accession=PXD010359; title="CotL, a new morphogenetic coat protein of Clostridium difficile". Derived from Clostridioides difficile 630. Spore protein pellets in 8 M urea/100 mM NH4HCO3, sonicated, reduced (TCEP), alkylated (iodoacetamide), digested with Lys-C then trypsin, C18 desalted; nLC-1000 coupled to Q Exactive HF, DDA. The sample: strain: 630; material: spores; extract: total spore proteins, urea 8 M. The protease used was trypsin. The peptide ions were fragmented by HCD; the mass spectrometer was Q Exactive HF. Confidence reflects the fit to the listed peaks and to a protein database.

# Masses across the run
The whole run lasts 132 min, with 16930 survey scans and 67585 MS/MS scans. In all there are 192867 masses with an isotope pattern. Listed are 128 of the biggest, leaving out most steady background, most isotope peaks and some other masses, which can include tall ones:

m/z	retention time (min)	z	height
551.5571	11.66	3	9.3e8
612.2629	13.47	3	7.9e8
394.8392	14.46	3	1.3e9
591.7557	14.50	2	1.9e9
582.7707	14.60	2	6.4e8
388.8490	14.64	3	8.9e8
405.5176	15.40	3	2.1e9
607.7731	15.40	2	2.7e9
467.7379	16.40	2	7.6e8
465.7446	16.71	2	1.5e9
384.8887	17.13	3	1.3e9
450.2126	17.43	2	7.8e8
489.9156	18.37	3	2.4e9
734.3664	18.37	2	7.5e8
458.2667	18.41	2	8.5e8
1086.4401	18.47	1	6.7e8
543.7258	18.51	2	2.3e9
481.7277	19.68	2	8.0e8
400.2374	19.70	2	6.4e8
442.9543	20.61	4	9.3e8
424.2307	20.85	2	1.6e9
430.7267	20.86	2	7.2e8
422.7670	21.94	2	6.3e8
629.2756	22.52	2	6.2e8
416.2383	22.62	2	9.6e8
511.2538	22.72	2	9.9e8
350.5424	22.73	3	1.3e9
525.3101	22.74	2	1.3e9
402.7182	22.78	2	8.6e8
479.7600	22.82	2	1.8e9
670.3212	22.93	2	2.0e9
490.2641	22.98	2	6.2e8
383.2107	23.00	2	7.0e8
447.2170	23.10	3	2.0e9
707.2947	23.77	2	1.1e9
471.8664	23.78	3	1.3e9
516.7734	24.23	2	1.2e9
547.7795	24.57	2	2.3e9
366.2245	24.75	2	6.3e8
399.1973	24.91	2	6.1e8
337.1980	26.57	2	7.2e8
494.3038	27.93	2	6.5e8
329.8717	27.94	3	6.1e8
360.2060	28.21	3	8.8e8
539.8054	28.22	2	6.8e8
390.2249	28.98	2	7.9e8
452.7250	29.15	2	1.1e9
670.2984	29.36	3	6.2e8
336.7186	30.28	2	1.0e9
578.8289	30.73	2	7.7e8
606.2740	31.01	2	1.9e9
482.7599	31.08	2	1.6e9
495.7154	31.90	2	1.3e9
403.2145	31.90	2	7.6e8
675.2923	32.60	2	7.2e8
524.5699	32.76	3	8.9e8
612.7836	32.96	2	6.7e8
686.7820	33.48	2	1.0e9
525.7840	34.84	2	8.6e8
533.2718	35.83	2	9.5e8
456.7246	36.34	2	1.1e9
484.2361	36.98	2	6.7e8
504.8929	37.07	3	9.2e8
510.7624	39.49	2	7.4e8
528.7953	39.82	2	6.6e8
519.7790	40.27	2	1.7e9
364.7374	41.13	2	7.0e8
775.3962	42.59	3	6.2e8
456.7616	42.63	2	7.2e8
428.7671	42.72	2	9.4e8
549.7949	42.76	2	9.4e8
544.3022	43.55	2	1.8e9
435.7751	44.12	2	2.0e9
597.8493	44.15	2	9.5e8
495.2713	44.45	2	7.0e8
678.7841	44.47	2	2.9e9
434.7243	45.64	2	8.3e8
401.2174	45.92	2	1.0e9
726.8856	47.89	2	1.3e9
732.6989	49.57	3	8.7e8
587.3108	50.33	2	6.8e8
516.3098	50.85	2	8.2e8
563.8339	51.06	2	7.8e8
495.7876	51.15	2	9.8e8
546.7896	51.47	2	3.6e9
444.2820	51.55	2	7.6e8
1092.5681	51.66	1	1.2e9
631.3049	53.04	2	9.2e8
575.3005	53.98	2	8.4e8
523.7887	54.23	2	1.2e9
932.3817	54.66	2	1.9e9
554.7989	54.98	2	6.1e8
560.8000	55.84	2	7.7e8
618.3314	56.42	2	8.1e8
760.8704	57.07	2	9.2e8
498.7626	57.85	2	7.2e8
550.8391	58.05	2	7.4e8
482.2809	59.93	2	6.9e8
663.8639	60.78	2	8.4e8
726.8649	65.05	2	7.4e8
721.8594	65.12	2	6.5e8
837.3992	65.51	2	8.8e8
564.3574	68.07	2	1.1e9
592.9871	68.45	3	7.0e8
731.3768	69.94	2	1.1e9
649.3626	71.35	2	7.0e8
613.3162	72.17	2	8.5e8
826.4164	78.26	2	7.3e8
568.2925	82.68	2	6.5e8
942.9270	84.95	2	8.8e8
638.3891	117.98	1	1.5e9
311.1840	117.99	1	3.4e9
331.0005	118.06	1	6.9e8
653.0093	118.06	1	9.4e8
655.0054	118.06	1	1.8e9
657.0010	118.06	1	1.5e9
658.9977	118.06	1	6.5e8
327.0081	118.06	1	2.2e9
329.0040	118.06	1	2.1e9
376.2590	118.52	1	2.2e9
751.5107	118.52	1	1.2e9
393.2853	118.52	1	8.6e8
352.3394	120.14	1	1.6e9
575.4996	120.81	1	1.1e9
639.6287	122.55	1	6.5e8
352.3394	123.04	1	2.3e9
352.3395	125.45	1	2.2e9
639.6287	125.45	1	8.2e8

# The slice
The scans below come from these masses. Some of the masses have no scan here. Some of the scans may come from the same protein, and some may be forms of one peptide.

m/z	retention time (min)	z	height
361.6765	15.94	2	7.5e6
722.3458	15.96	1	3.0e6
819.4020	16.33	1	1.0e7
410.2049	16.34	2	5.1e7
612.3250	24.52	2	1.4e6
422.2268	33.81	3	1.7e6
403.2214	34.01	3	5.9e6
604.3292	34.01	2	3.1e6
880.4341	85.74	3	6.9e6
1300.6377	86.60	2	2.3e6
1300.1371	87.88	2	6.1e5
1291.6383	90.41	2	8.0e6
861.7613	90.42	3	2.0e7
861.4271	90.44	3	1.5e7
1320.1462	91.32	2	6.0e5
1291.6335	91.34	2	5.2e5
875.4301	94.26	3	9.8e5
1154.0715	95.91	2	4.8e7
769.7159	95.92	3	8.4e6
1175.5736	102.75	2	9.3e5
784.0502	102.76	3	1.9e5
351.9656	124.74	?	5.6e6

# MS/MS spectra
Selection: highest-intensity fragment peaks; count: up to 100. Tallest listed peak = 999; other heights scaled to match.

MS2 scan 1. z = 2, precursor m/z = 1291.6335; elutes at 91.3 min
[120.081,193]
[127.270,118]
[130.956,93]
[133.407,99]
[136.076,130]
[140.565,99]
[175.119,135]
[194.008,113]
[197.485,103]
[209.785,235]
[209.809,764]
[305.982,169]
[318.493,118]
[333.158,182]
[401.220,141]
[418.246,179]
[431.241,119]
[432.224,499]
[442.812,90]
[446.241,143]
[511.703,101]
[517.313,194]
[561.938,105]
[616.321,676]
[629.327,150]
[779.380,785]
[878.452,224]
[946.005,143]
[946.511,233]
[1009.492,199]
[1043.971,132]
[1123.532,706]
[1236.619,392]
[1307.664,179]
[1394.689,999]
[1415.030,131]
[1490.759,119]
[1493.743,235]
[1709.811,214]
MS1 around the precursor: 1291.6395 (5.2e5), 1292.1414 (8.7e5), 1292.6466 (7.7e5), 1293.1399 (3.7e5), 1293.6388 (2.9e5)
Putative peptide: IGGAFVQAESEVSAINMVYGGAGAGAR
ID confidence: 99%
Ion assignments: 175.12 = y1 +R, 431.24 = y5, 616.32 = y8 +GGA, 779.38 = y9 +Y, 878.45 = y10 +V, 1009.49 = y11 +M, 1123.53 = y12 +N, 1236.62 = y13 +I, 1307.66 = y14 +A, 1394.69 = y15 +S, 1493.74 = y16 +V, 1709.81 = y18 +SE, 446.24 = b5, 418.25 = a5, 333.16 = GGAF internal, 120.08 = imm F, 136.08 = imm Y

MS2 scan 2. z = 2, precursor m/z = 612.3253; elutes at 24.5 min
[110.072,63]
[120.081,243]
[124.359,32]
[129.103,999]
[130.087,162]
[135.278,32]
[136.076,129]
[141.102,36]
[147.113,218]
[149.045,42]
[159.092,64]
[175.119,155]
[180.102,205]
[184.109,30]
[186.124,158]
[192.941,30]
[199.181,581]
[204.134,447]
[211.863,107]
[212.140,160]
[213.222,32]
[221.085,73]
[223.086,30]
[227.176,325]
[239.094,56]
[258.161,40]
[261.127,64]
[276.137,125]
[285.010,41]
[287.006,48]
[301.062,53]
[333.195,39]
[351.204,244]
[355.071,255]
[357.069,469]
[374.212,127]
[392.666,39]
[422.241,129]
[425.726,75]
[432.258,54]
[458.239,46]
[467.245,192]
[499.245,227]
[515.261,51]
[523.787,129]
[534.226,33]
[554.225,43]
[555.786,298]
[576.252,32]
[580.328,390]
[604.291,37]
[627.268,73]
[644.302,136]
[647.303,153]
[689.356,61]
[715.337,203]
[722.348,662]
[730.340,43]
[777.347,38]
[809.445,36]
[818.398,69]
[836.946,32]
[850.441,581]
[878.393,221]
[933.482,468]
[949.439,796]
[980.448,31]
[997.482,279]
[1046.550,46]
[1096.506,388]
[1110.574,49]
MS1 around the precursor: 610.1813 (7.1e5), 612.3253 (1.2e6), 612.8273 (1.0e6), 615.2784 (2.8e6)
Putative peptide: ILM(ox)KGNEAFGK
ID confidence: 99%
Ion assignments: 147.11 = y1 +K, 204.13 = y2 +G, 351.20 = y3 +F, 422.24 = y4 +A, 722.35 = y7 +GNE, 850.44 = y8 +K, 425.73 = y8²⁺, 997.48 = y9 +M(ox), 499.25 = y9²⁺, 1110.57 = y10 +L, 555.79 = y10²⁺, 227.18 = b2 +IL, 374.21 = b3 +M(ox), 129.10 = y1-H2O, 130.09 = y1-NH3, 186.12 = y2-H2O, 333.20 = y3-H2O, 933.48 = y9-CH4SO, 980.45 = y9-NH3, 467.25 = y9-CH4SO²⁺, 523.79 = y10-CH4SO²⁺, 199.18 = a2, 580.33 = parent-CH4SO²⁺, 261.13 = LM(ox) internal, 276.14 = M(ox)K internal, 120.08 = imm F
Probably co-isolated: KFAYAEGGPER (2+, m/z 612.80): 175.12 = y1, 458.24 = y4, 515.26 = y5, 644.30 = y6, 715.34 = y7, 949.44 = y9, 1096.51 = y10

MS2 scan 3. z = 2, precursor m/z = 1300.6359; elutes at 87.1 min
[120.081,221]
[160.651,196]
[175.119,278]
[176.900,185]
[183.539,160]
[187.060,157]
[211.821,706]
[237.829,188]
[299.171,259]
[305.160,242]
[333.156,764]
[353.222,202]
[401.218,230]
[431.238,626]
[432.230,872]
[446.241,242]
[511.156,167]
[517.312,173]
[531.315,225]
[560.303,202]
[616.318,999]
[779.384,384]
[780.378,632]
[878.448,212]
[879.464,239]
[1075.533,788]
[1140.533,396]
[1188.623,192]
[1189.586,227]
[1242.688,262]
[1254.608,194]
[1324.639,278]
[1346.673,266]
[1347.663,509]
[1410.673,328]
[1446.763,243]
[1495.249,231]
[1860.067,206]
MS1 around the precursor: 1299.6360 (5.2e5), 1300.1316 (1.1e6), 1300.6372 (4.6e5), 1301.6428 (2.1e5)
Putative peptide: IGGAFVQAESEVSAINM(ox)VYGGAGAGAR at M+2
ID confidence: 85%
Ion assignments: 175.12 = y1 +R, 431.24 = y5, 616.32 = y8 +GGA, 779.38 = y9 +Y, 878.45 = y10 +V, 1410.67 = y15, 299.17 = b4, 446.24 = b5 +F, 1346.67 = b14, 1075.53 = y12-CH4SO, 1188.62 = y13-CH4SO, 333.16 = GGAF internal, 120.08 = imm F

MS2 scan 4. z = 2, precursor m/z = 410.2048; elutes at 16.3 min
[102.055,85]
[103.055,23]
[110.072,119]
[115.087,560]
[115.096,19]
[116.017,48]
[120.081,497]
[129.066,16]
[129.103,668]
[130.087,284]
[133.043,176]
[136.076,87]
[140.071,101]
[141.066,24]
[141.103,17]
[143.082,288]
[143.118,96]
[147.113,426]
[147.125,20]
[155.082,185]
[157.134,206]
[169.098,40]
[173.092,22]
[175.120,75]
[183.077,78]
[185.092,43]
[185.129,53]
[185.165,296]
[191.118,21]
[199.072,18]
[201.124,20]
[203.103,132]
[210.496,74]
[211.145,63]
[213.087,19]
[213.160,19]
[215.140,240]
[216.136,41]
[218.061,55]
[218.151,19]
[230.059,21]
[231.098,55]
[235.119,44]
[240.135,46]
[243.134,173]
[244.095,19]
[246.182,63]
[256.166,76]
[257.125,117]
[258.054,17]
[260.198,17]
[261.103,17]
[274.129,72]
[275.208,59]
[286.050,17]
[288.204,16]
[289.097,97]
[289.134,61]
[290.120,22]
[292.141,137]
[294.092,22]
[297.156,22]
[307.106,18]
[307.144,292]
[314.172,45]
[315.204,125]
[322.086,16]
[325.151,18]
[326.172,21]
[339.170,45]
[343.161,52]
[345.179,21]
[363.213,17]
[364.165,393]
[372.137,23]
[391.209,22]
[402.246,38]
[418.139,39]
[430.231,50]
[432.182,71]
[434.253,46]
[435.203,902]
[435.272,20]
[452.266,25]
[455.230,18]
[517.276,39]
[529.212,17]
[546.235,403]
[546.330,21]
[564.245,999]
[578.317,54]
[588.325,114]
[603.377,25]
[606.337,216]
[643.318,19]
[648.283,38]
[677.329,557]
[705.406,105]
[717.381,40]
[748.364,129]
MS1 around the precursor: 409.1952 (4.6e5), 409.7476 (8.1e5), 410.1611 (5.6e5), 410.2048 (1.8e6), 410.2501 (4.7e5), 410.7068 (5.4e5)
Putative peptide: AAIEAGC(cam)K
ID confidence: 99%
Ion assignments: 147.11 = y1 +K, 307.14 = y2 +C(cam), 364.17 = y3 +G, 435.20 = y4 +A, 564.25 = y5 +E, 677.33 = y6 +I, 339.17 = y6²⁺, 748.36 = y7 +A, 143.08 = b2 +AA, 256.17 = b3 +I, 129.10 = y1-H2O, 130.09 = y1-NH3, 289.13 = y2-H2O, 290.12 = y2-NH3, 546.24 = y5-H2O, 115.09 = a2, 129.07 = AG internal, 157.13 = AI-CO internal, 185.13 = AI internal, 215.14 = IE-CO internal, 218.06 = GC(cam) internal, 243.13 = IE internal, 289.10 = AGC(cam) internal, 314.17 = AIE internal, 418.14 = EAGC(cam) internal, 102.06 = imm E, 133.04 = imm C(cam)

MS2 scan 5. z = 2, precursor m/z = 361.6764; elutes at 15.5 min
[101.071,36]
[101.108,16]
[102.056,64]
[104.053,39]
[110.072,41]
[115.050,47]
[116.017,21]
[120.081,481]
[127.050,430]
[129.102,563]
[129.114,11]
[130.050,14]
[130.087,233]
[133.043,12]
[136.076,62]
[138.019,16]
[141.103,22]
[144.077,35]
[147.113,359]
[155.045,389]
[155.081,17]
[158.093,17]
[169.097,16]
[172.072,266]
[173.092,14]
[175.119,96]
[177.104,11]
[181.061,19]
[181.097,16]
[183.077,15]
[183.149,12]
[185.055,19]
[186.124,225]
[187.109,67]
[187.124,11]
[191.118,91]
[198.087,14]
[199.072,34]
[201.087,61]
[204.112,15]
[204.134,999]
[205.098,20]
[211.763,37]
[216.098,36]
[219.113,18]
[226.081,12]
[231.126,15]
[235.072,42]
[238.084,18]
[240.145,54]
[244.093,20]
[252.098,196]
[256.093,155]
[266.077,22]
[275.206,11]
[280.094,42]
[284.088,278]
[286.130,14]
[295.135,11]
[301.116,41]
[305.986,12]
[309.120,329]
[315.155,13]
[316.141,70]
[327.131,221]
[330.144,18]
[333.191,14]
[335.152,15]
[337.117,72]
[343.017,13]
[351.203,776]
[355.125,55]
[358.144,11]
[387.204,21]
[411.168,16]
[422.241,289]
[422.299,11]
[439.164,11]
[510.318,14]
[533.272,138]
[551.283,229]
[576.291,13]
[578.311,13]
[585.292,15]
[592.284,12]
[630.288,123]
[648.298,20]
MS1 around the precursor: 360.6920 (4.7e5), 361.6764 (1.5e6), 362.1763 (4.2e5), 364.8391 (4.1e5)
Relative to scan 2, the neutral mass is about 501.30 Da lighter. The peaks in common include that scan's y1, y2, y3 and y4.
Putative peptide: GNEAFGK
ID confidence: 99%
Ion assignments: 147.11 = y1 +K, 204.13 = y2 +G, 351.20 = y3 +F, 422.24 = y4 +A, 551.28 = y5 +E, 172.07 = b2 +GN, 301.12 = b3 +E, 129.10 = y1-H2O, 130.09 = y1-NH3, 186.12 = y2-H2O, 187.11 = y2-NH3, 333.19 = y3-H2O, 533.27 = y5-H2O, 648.30 = y6-NH3, 155.05 = b2-NH3, 284.09 = b3-NH3, 355.13 = b4-NH3, 144.08 = a2, 173.09 = EA-CO internal, 177.10 = FG-CO internal, 183.08 = EA-H2O internal, 191.12 = AF-CO internal, 201.09 = EA internal, 205.10 = FG internal, 216.10 = NE-CO internal, 219.11 = AF internal, 226.08 = NE-H2O internal, 244.09 = NE internal, 101.11 = imm K, 102.06 = imm E, 120.08 = imm F

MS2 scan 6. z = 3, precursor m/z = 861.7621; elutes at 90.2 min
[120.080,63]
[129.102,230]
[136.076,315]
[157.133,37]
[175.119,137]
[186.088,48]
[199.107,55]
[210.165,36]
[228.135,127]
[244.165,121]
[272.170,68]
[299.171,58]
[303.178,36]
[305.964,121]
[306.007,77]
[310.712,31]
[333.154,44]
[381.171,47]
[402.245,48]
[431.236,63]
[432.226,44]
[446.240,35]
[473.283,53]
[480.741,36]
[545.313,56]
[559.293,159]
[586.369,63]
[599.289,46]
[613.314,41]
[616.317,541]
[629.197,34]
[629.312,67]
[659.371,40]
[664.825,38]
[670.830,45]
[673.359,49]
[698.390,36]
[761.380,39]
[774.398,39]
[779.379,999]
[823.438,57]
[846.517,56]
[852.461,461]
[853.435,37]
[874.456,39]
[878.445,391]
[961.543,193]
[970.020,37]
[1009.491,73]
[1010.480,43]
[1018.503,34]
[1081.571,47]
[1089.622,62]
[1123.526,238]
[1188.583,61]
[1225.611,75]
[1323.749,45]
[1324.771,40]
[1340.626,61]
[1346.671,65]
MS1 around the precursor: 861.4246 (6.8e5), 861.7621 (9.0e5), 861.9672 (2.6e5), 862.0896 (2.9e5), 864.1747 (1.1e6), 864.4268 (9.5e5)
Putative peptide: IGGAFVQAESEVSAINMVYGGAGAGAR at M+1
ID confidence: 99%
Ion assignments: 175.12 = y1 +R, 303.18 = y3 +GA, 431.24 = y5 +GA, 559.29 = y7 +GA, 616.32 = y8 +G, 779.38 = y9 +Y, 878.45 = y10 +V, 1009.49 = y11 +M, 1123.53 = y12 +N, 228.14 = b3 +IGG, 299.17 = b4 +A, 446.24 = b5 +F, 545.31 = b6 +V, 673.36 = b7 +Q, 1188.58 = b12, 1346.67 = b14 +SA, 599.29 = y8-NH3, 1010.48 = y21-H2O²⁺, 186.09 = GGA internal, 333.15 = GGAF internal, 120.08 = imm F, 136.08 = imm Y

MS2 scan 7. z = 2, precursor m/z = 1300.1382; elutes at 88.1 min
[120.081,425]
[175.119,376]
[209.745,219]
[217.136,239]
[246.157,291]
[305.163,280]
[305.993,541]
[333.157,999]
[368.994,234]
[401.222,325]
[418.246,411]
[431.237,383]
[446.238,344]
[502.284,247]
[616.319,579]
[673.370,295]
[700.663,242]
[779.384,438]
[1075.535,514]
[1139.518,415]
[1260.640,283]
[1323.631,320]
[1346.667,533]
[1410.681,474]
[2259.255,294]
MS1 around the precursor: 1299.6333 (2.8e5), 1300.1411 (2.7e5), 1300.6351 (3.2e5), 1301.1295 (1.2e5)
Putative peptide: IGGAFVQAESEVSAINM(ox)VYGGAGAGAR at M+1
ID confidence: 90%
Ion assignments: 175.12 = y1 +R, 246.16 = y2 +A, 431.24 = y5 +GAG, 616.32 = y8 +GGA, 779.38 = y9 +Y, 1139.52 = y12 +NM(ox)V, 1323.63 = y14 +AI, 1410.68 = y15 +S, 446.24 = b5, 673.37 = b7 +VQ, 1346.67 = b14, 1075.54 = y12-CH4SO, 418.25 = a5, 333.16 = GGAF internal, 120.08 = imm F

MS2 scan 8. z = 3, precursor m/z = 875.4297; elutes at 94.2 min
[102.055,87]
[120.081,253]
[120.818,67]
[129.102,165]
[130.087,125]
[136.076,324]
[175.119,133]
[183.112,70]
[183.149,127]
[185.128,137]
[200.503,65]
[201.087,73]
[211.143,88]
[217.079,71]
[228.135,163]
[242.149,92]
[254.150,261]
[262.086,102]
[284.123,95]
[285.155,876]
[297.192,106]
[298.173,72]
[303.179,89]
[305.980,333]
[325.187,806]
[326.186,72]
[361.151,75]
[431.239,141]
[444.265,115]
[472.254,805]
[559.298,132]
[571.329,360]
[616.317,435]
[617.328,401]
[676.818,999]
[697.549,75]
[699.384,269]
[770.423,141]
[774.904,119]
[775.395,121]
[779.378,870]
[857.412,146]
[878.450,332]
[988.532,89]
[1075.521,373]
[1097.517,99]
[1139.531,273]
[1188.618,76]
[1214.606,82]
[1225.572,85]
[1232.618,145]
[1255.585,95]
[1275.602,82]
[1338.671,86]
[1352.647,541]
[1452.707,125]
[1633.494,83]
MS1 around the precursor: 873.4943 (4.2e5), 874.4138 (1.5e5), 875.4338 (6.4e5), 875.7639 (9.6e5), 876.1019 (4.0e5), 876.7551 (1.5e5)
Relative to scan 1, this peptide measures about 42.01 Da heavier. The peaks in common include that scan's y1, y5, y8, y9 and y10.
Putative peptide: (+26)-IGGAFVQAESEVSAINM(ox)VYGGAGAGAR
ID confidence: 90%
Ion assignments: 175.12 = y1 +R, 303.18 = y3 +GA, 431.24 = y5 +GA, 559.30 = y7 +GA, 616.32 = y8 +G, 779.38 = y9 +Y, 878.45 = y10 +V, 1139.53 = y12 +NM(ox), 254.15 = b3 +(+26)-IGG, 325.19 = b4 +A, 472.25 = b5 +F, 571.33 = b6 +V, 699.38 = b7 +Q, 770.42 = b8 +A, 1214.61 = b12, 1188.62 = y13-CH4SO, 1097.52 = b11-H2O, 297.19 = a4, 444.27 = a5, 185.13 = AI internal, 201.09 = AE internal, 228.14 = VQ internal, 262.09 = NM(ox) internal, 102.06 = imm E, 120.08 = imm F, 136.08 = imm Y

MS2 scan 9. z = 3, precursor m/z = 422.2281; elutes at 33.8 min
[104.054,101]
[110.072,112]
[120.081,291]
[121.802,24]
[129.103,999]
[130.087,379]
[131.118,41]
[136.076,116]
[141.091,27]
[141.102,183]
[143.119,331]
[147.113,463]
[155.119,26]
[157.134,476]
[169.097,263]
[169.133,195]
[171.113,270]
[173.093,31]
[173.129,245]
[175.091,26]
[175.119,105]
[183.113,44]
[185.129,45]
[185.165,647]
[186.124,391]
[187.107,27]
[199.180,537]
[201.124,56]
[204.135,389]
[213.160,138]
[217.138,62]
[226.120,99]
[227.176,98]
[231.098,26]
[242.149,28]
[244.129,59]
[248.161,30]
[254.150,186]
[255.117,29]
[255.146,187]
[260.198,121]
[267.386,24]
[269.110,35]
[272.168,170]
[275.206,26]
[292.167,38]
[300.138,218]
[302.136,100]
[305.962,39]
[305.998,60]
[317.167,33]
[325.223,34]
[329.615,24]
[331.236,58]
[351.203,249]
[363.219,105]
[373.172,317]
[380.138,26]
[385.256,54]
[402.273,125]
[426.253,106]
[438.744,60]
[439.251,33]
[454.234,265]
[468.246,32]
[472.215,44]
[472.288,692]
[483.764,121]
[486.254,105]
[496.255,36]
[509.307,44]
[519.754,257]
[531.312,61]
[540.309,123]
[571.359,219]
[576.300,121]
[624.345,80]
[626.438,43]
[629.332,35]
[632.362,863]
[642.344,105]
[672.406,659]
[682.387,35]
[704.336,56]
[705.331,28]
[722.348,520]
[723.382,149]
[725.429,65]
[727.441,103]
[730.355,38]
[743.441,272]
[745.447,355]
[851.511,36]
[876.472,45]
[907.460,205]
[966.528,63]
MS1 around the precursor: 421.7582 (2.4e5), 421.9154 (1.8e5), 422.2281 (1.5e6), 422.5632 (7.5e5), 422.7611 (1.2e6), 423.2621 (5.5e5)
Against scan 2, the neutral mass is about 41.03 Da heavier. Recurring here: scan 2's b2, y1, y2, y3 and y7. Moved by the same mass, divided by the ion's charge: scan 2's y9²⁺ to 519.75, y10²⁺ to 576.30.
Putative peptide: ILMK(cam)GNEAFGK
ID confidence: 75%
Ion assignments: 147.11 = y1 +K, 204.14 = y2 +G, 351.20 = y3 +F, 722.35 = y7, 907.46 = y8 +K(cam), 454.23 = y8²⁺, 519.75 = y9²⁺ +M, 576.30 = y10²⁺ +L, 227.18 = b2 +IL, 272.17 = b4²⁺ +MK(cam), 129.10 = y1-H2O, 130.09 = y1-NH3, 186.12 = y2-H2O, 187.11 = y2-NH3, 704.34 = y7-H2O, 705.33 = y7-NH3, 292.17 = b5-NH3²⁺, 199.18 = a2, 104.05 = imm M, 120.08 = imm F

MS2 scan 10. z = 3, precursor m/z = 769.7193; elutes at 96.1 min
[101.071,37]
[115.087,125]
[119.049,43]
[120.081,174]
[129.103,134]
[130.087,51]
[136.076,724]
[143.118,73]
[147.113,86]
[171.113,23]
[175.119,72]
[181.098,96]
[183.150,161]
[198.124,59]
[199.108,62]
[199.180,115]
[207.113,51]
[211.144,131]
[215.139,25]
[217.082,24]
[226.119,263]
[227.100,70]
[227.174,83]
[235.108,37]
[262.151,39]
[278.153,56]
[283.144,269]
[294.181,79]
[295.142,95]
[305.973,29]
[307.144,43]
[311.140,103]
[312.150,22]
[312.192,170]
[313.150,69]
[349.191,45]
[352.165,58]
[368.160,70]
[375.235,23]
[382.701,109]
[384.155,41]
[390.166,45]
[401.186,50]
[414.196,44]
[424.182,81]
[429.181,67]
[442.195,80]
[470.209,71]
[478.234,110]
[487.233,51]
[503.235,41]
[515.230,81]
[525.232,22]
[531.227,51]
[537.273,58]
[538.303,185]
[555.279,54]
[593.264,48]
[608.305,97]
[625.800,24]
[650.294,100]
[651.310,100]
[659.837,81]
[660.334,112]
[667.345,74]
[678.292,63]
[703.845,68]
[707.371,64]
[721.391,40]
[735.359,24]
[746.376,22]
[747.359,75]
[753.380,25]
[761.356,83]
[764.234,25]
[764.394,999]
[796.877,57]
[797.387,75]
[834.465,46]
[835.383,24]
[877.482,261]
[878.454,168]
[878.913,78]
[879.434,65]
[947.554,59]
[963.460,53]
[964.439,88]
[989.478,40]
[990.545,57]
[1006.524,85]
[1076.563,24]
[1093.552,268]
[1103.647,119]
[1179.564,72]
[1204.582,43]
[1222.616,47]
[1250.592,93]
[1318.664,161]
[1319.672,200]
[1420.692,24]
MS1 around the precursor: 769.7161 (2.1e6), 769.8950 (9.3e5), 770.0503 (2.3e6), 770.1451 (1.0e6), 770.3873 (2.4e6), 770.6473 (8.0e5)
Putative peptide: YFFGYPITPQSELPEYLSR
ID confidence: 99%
Ion assignments: 175.12 = y1 +R, 262.15 = y2 +S, 375.24 = y3 +L, 538.30 = y4 +Y, 667.35 = y5 +E, 764.39 = y6 +P, 382.70 = y6²⁺, 877.48 = y7 +L, 1006.52 = y8 +E, 1093.55 = y9 +S, 1318.66 = y11 +PQ, 659.84 = y11²⁺, 311.14 = b2 +YF, 515.23 = b4 +FG, 678.29 = b5 +Y, 989.48 = b8 +PIT, 1204.58 = y10-NH3, 283.14 = a2, 487.23 = a4, 650.29 = a5, 171.11 = TP-CO internal, 181.10 = TP-H2O internal, 183.15 = PI-CO internal, 198.12 = PQ-CO internal, 199.11 = TP internal, 211.14 = PI internal, 215.14 = IT internal, 217.08 = SE internal, 226.12 = PQ internal, 294.18 = PIT-H2O internal, 295.14 = PQS-H2O internal, 312.19 = PIT internal, 313.15 = PQS internal, 352.17 = FFG internal, 368.16 = FGY internal, 390.17 = PEY internal, 414.20 = TPQS internal, 442.20 = PQSE internal, 555.28 = PQSEL internal, 101.07 = imm Q, 120.08 = imm F, 136.08 = imm Y, 660.33 = y11²⁺+i, 1319.67 = y11+i

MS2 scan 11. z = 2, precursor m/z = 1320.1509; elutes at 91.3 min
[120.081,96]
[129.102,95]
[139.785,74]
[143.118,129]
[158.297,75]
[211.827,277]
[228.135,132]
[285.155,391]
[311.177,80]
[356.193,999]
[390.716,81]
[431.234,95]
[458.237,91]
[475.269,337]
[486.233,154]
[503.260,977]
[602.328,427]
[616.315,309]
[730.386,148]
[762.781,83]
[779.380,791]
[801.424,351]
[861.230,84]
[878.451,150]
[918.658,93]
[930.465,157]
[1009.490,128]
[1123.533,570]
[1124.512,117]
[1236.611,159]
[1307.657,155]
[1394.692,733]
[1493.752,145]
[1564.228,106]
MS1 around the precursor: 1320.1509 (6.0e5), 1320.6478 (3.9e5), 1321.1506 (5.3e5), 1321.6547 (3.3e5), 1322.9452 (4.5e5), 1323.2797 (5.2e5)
Relative to scan 1, this peptide measures about 57.03 Da heavier. Shared peaks include scan 1's y9, y10, y11, y12, y13, y14, y15 and y16.
Putative peptide: (cam)-IGGAFVQAESEVSAINMVYGGAGAGAR
ID confidence: 75%
Ion assignments: 431.23 = y5, 616.32 = y8 +GGA, 779.38 = y9 +Y, 878.45 = y10 +V, 1009.49 = y11 +M, 1123.53 = y12 +N, 1236.61 = y13 +I, 1307.66 = y14 +A, 1394.69 = y15 +S, 1493.75 = y16 +V, 228.14 = b2 +(cam)-IG, 285.16 = b3 +G, 356.19 = b4 +A, 503.26 = b5 +F, 602.33 = b6 +V, 730.39 = b7 +Q, 801.42 = b8 +A, 930.47 = b9 +E, 143.12 = a1, 475.27 = a5, 120.08 = imm F

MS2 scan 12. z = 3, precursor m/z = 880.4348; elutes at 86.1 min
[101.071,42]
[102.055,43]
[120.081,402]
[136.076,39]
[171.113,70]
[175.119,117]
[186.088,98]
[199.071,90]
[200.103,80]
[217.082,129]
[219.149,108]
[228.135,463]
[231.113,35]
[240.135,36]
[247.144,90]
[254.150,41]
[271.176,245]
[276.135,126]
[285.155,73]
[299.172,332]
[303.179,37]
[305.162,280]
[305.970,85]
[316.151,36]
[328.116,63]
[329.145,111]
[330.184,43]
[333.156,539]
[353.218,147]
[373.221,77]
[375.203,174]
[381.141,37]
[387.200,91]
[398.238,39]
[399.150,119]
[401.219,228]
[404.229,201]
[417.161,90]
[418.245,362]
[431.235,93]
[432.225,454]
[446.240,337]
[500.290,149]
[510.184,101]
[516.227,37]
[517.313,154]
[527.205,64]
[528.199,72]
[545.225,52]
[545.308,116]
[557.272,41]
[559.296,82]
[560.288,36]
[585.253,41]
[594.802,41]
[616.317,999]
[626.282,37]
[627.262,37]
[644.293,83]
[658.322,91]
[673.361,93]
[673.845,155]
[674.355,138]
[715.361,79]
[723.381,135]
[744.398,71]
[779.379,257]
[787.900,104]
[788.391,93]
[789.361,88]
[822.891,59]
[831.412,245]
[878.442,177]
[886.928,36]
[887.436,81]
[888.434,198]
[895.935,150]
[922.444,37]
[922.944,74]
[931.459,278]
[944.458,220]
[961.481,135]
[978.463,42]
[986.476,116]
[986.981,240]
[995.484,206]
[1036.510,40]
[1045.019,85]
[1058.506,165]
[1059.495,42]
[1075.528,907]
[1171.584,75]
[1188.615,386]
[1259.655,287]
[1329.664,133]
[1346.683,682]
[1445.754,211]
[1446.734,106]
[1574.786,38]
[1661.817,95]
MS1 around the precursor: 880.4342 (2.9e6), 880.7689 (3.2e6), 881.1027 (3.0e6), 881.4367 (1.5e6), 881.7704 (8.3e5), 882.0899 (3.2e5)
Putative peptide: unassigned

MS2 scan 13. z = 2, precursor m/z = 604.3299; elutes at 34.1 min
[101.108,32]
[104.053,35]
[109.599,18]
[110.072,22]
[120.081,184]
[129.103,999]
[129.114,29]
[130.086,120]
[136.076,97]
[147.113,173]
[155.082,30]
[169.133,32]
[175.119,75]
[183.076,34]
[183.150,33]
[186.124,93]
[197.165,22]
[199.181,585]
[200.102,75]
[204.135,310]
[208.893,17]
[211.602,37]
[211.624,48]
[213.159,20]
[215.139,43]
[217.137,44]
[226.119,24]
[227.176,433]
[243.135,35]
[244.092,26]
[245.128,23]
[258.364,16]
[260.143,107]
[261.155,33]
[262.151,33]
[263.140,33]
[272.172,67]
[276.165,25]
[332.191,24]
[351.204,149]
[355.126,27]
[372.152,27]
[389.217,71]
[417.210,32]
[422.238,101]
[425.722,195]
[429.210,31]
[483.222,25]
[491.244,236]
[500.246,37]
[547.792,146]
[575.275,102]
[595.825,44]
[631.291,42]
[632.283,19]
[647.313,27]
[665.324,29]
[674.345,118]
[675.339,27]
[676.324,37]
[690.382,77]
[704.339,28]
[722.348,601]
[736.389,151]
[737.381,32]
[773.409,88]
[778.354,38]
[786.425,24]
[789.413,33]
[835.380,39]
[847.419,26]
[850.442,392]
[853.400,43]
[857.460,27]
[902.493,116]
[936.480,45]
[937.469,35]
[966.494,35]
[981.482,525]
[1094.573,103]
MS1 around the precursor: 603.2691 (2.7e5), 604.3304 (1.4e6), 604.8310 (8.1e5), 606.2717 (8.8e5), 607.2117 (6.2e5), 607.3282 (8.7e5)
Relative to scan 2, the neutral mass is about 15.99 Da lighter. Shared peaks include scan 2's b2, y1, y2, y3, y4, y7, y8 and y8²⁺. Shifted by that mass, divided by the ion's charge: scan 2's y9 to 981.48, y9²⁺ to 491.24, y10 to 1094.57, y10²⁺ to 547.79.
Putative peptide: ILMKGNEAFGK
ID confidence: 99%
Ion assignments: 147.11 = y1 +K, 204.14 = y2 +G, 351.20 = y3 +F, 422.24 = y4 +A, 665.32 = y6 +NE, 722.35 = y7 +G, 850.44 = y8 +K, 425.72 = y8²⁺, 981.48 = y9 +M, 491.24 = y9²⁺, 1094.57 = y10 +L, 547.79 = y10²⁺, 227.18 = b2 +IL, 272.17 = b5²⁺ +MKG, 786.43 = b7 +NE, 857.46 = b8 +A, 129.10 = y1-H2O, 130.09 = y1-NH3, 186.12 = y2-H2O, 647.31 = y6-H2O, 704.34 = y7-H2O, 417.21 = y8-NH3²⁺, 199.18 = a2, 595.83 = parent-NH3²⁺, 244.09 = NE internal, 260.14 = MK internal, 372.15 = GNEA internal, 429.21 = KGNE internal, 101.11 = imm K, 104.05 = imm M, 120.08 = imm F

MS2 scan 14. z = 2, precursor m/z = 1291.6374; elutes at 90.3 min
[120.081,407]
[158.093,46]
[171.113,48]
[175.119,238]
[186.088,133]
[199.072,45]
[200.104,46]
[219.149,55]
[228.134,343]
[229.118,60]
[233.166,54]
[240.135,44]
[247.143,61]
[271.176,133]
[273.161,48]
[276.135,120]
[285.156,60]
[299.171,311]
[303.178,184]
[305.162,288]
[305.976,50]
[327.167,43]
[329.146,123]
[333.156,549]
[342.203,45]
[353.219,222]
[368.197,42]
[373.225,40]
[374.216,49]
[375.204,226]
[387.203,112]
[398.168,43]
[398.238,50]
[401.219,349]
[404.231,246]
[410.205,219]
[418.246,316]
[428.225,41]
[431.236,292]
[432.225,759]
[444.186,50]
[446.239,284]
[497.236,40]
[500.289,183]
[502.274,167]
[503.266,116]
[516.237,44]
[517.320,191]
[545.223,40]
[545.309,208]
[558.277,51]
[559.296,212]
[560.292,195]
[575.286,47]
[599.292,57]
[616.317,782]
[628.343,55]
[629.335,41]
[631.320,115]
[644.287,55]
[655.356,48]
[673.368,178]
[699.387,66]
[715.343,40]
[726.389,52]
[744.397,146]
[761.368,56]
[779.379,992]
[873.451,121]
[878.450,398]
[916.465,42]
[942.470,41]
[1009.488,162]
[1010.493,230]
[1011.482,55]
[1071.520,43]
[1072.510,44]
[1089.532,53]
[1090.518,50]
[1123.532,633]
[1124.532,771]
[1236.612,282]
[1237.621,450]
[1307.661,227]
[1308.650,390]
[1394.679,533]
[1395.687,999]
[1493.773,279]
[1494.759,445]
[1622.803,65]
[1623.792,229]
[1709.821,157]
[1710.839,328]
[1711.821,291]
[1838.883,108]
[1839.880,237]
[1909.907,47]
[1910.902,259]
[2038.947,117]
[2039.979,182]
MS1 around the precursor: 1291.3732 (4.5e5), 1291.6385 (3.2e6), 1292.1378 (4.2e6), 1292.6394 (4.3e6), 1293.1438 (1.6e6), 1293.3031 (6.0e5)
Same precursor as scan 1. Recurring here: scan 1's y9, y10, y11, y12, y13, y14, y15 and y18.
Putative peptide: IGGAFVQAESEVSAINMVYGGAGAGAR
ID confidence: 99%
Ion assignments: 175.12 = y1 +R, 303.18 = y3 +GA, 374.22 = y4 +A, 431.24 = y5 +G, 502.27 = y6 +A, 559.30 = y7 +G, 616.32 = y8 +G, 779.38 = y9 +Y, 878.45 = y10 +V, 1009.49 = y11 +M, 1123.53 = y12 +N, 1236.61 = y13 +I, 1307.66 = y14 +A, 1394.68 = y15 +S, 1622.80 = y17 +EV, 1709.82 = y18 +S, 1838.88 = y19 +E, 1909.91 = y20 +A, 171.11 = b2 +IG, 228.13 = b3 +G, 299.17 = b4 +A, 446.24 = b5 +F, 545.31 = b6 +V, 673.37 = b7 +Q, 744.40 = b8 +A, 873.45 = b9 +E, 1089.53 = b11 +SE, 158.09 = y1-NH3, 599.29 = y8-NH3, 1010.49 = y21-H2O²⁺, 428.23 = b5-H2O, 655.36 = b7-H2O, 726.39 = b8-H2O, 942.47 = b10-H2O, 1071.52 = b11-H2O, 271.18 = a4, 418.25 = a5, 186.09 = GGA internal, 200.10 = QA internal, 219.15 = FV-CO internal, 229.12 = EV internal, 247.14 = FV internal, 276.14 = GAF internal, 329.15 = QAE internal, 333.16 = GGAF internal, 375.20 = FVQ internal, 120.08 = imm F, 1124.53 = y12+i, 1839.88 = y19+i

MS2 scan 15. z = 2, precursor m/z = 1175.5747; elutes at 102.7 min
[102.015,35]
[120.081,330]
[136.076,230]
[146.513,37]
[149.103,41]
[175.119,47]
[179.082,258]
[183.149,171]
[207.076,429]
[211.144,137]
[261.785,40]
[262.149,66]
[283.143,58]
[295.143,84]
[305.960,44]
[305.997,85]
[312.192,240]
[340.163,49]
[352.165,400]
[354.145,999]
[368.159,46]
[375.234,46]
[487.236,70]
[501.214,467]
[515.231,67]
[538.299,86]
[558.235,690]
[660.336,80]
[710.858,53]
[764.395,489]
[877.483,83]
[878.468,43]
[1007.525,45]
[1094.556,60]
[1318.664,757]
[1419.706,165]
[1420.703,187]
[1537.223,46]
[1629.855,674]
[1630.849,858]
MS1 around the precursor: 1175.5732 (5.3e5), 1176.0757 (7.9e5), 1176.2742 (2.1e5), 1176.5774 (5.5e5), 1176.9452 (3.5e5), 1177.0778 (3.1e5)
Relative to scan 10, this peptide measures about 43.00 Da heavier. Recurring here: scan 10's y1, y2, y3, y4, y6, y7 and y11. Moved by the same mass: scan 10's b2 to 354.15, b4 to 558.24.
Putative peptide: (carb)-YFFGYPITPQSELPEYLSR
ID confidence: 90%
Ion assignments: 175.12 = y1 +R, 262.15 = y2 +S, 375.23 = y3 +L, 538.30 = y4 +Y, 764.40 = y6 +PE, 877.48 = y7 +L, 1318.66 = y11, 1419.71 = y12 +T, 1629.86 = y14 +PI, 207.08 = b1 +(carb)-Y, 354.15 = b2 +F, 501.21 = b3 +F, 558.24 = b4 +G, 179.08 = a1, 183.15 = PI-CO internal, 211.14 = PI internal, 295.14 = FF internal, 312.19 = PIT internal, 352.17 = FFG internal, 368.16 = FGY internal, 515.23 = FFGY internal, 120.08 = imm F, 136.08 = imm Y, 1420.70 = y12+i, 1630.85 = y14+i

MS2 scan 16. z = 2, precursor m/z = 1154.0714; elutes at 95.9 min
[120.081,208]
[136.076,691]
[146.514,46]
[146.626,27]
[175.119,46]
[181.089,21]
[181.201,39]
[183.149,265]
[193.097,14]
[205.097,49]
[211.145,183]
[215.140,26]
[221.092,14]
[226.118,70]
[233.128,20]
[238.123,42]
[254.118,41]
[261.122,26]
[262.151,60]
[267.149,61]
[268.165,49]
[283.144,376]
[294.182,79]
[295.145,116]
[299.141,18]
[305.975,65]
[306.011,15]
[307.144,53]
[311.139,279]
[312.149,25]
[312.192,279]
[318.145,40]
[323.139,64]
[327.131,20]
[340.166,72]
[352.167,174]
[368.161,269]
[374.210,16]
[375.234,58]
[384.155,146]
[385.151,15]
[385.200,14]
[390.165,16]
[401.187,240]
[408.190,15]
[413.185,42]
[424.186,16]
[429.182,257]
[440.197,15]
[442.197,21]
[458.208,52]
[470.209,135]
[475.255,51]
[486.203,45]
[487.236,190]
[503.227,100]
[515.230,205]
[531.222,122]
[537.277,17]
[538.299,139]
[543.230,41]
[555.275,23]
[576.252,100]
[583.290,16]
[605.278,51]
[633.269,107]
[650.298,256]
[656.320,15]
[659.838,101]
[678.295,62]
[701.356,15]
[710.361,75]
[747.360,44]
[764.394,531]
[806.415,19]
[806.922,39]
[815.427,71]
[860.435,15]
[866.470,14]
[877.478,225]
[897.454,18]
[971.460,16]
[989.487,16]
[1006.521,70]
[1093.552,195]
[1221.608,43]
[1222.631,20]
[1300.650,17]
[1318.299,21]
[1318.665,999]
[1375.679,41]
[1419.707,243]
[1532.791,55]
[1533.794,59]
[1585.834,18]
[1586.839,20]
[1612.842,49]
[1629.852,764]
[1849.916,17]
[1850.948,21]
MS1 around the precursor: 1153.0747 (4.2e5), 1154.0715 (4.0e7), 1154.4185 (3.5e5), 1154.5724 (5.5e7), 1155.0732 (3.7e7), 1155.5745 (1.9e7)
Same neutral mass as scan 10, in a different charge state and at about the same time. The peaks in common include scan 10's y3, y4, y6, y7, y8, y9, y11 and y11²⁺.
Putative peptide: YFFGYPITPQSELPEYLSR
ID confidence: 99%
Ion assignments: 175.12 = y1 +R, 262.15 = y2 +S, 375.23 = y3 +L, 538.30 = y4 +Y, 764.39 = y6 +PE, 877.48 = y7 +L, 1006.52 = y8 +E, 1093.55 = y9 +S, 1221.61 = y10 +Q, 1318.67 = y11 +P, 659.84 = y11²⁺, 1419.71 = y12 +T, 710.36 = y12²⁺, 1532.79 = y13 +I, 1629.85 = y14 +P, 815.43 = y14²⁺, 1849.92 = y16 +GY, 311.14 = b2 +YF, 458.21 = b3 +F, 515.23 = b4 +G, 678.30 = b5 +Y, 989.49 = b8 +PIT, 747.36 = y6-NH3, 1300.65 = y11-H2O, 701.36 = y12-H2O²⁺, 806.42 = y14-H2O²⁺, 806.92 = y14-NH3²⁺, 440.20 = b3-H2O, 971.46 = b8-H2O, 283.14 = a2, 487.24 = a4, 650.30 = a5, 183.15 = PI-CO internal, 193.10 = GY-CO internal, 205.10 = FG internal, 211.15 = PI internal, 215.14 = IT internal, 221.09 = GY internal, 226.12 = PQ internal, 233.13 = YP-CO internal, 261.12 = YP internal, 267.15 = FF-CO internal, 294.18 = PIT-H2O internal, 295.15 = FF internal, 312.19 = PIT internal, 318.15 = GYP internal, 352.17 = FFG internal, 368.16 = FGY internal, 374.21 = YPI internal, 390.17 = PEY internal, 442.20 = PQSE internal, 475.26 = YPIT internal, 555.28 = PQSEL internal, 120.08 = imm F, 136.08 = imm Y, 1533.79 = y13+i

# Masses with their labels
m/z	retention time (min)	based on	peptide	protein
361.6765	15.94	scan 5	GNEAFGK	Ferredoxin/flavodoxin oxidoreductase,alpha subunit (Q18CK8)
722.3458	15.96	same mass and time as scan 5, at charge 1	GNEAFGK	Ferredoxin/flavodoxin oxidoreductase,alpha subunit (Q18CK8)
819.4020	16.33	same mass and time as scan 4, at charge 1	AAIEAGC(cam)K	Ferredoxin/flavodoxin oxidoreductase,alpha subunit (Q18CK8)
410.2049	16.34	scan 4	AAIEAGC(cam)K	Ferredoxin/flavodoxin oxidoreductase,alpha subunit (Q18CK8)
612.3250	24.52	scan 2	ILM(ox)KGNEAFGK	Ferredoxin/flavodoxin oxidoreductase,alpha subunit (Q18CK8)
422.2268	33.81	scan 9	ILMK(cam)GNEAFGK (uncertain)	Ferredoxin/flavodoxin oxidoreductase,alpha subunit (Q18CK8), if the peptide is right
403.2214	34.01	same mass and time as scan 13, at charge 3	ILMKGNEAFGK	Ferredoxin/flavodoxin oxidoreductase,alpha subunit (Q18CK8)
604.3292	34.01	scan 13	ILMKGNEAFGK	Ferredoxin/flavodoxin oxidoreductase,alpha subunit (Q18CK8)
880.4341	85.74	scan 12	not assigned	-
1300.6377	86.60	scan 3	IGGAFVQAESEVSAINM(ox)VYGGAGAGAR at M+2	Ferredoxin/flavodoxin oxidoreductase,alpha subunit (Q18CK8)
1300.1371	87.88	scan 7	IGGAFVQAESEVSAINM(ox)VYGGAGAGAR at M+1	Ferredoxin/flavodoxin oxidoreductase,alpha subunit (Q18CK8)
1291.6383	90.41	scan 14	IGGAFVQAESEVSAINMVYGGAGAGAR	Ferredoxin/flavodoxin oxidoreductase,alpha subunit (Q18CK8)
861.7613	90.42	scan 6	IGGAFVQAESEVSAINMVYGGAGAGAR at M+1	Ferredoxin/flavodoxin oxidoreductase,alpha subunit (Q18CK8)
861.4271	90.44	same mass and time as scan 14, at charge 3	IGGAFVQAESEVSAINMVYGGAGAGAR	Ferredoxin/flavodoxin oxidoreductase,alpha subunit (Q18CK8)
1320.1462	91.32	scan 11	(cam)-IGGAFVQAESEVSAINMVYGGAGAGAR (uncertain)	Ferredoxin/flavodoxin oxidoreductase,alpha subunit (Q18CK8), if the peptide is right
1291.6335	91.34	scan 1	IGGAFVQAESEVSAINMVYGGAGAGAR	Ferredoxin/flavodoxin oxidoreductase,alpha subunit (Q18CK8)
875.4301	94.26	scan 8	(+26)-IGGAFVQAESEVSAINM(ox)VYGGAGAGAR	Ferredoxin/flavodoxin oxidoreductase,alpha subunit (Q18CK8)
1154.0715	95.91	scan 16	YFFGYPITPQSELPEYLSR	Ferredoxin/flavodoxin oxidoreductase,alpha subunit (Q18CK8)
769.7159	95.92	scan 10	YFFGYPITPQSELPEYLSR	Ferredoxin/flavodoxin oxidoreductase,alpha subunit (Q18CK8)
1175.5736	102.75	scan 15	(carb)-YFFGYPITPQSELPEYLSR	Ferredoxin/flavodoxin oxidoreductase,alpha subunit (Q18CK8)
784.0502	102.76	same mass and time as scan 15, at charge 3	(carb)-YFFGYPITPQSELPEYLSR	Ferredoxin/flavodoxin oxidoreductase,alpha subunit (Q18CK8)
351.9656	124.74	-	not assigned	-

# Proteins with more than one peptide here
- Scans 1, 2, 3, 4, 5, 6, 7, 8, 10, 13, 14, 15 and 16: 5 peptides of Ferredoxin/flavodoxin oxidoreductase,alpha subunit (CD630_01160, Q18CK8). These scans cover residues 4-41 and 46-72 of its 359 residues. Scans 9 and 11 may belong here too.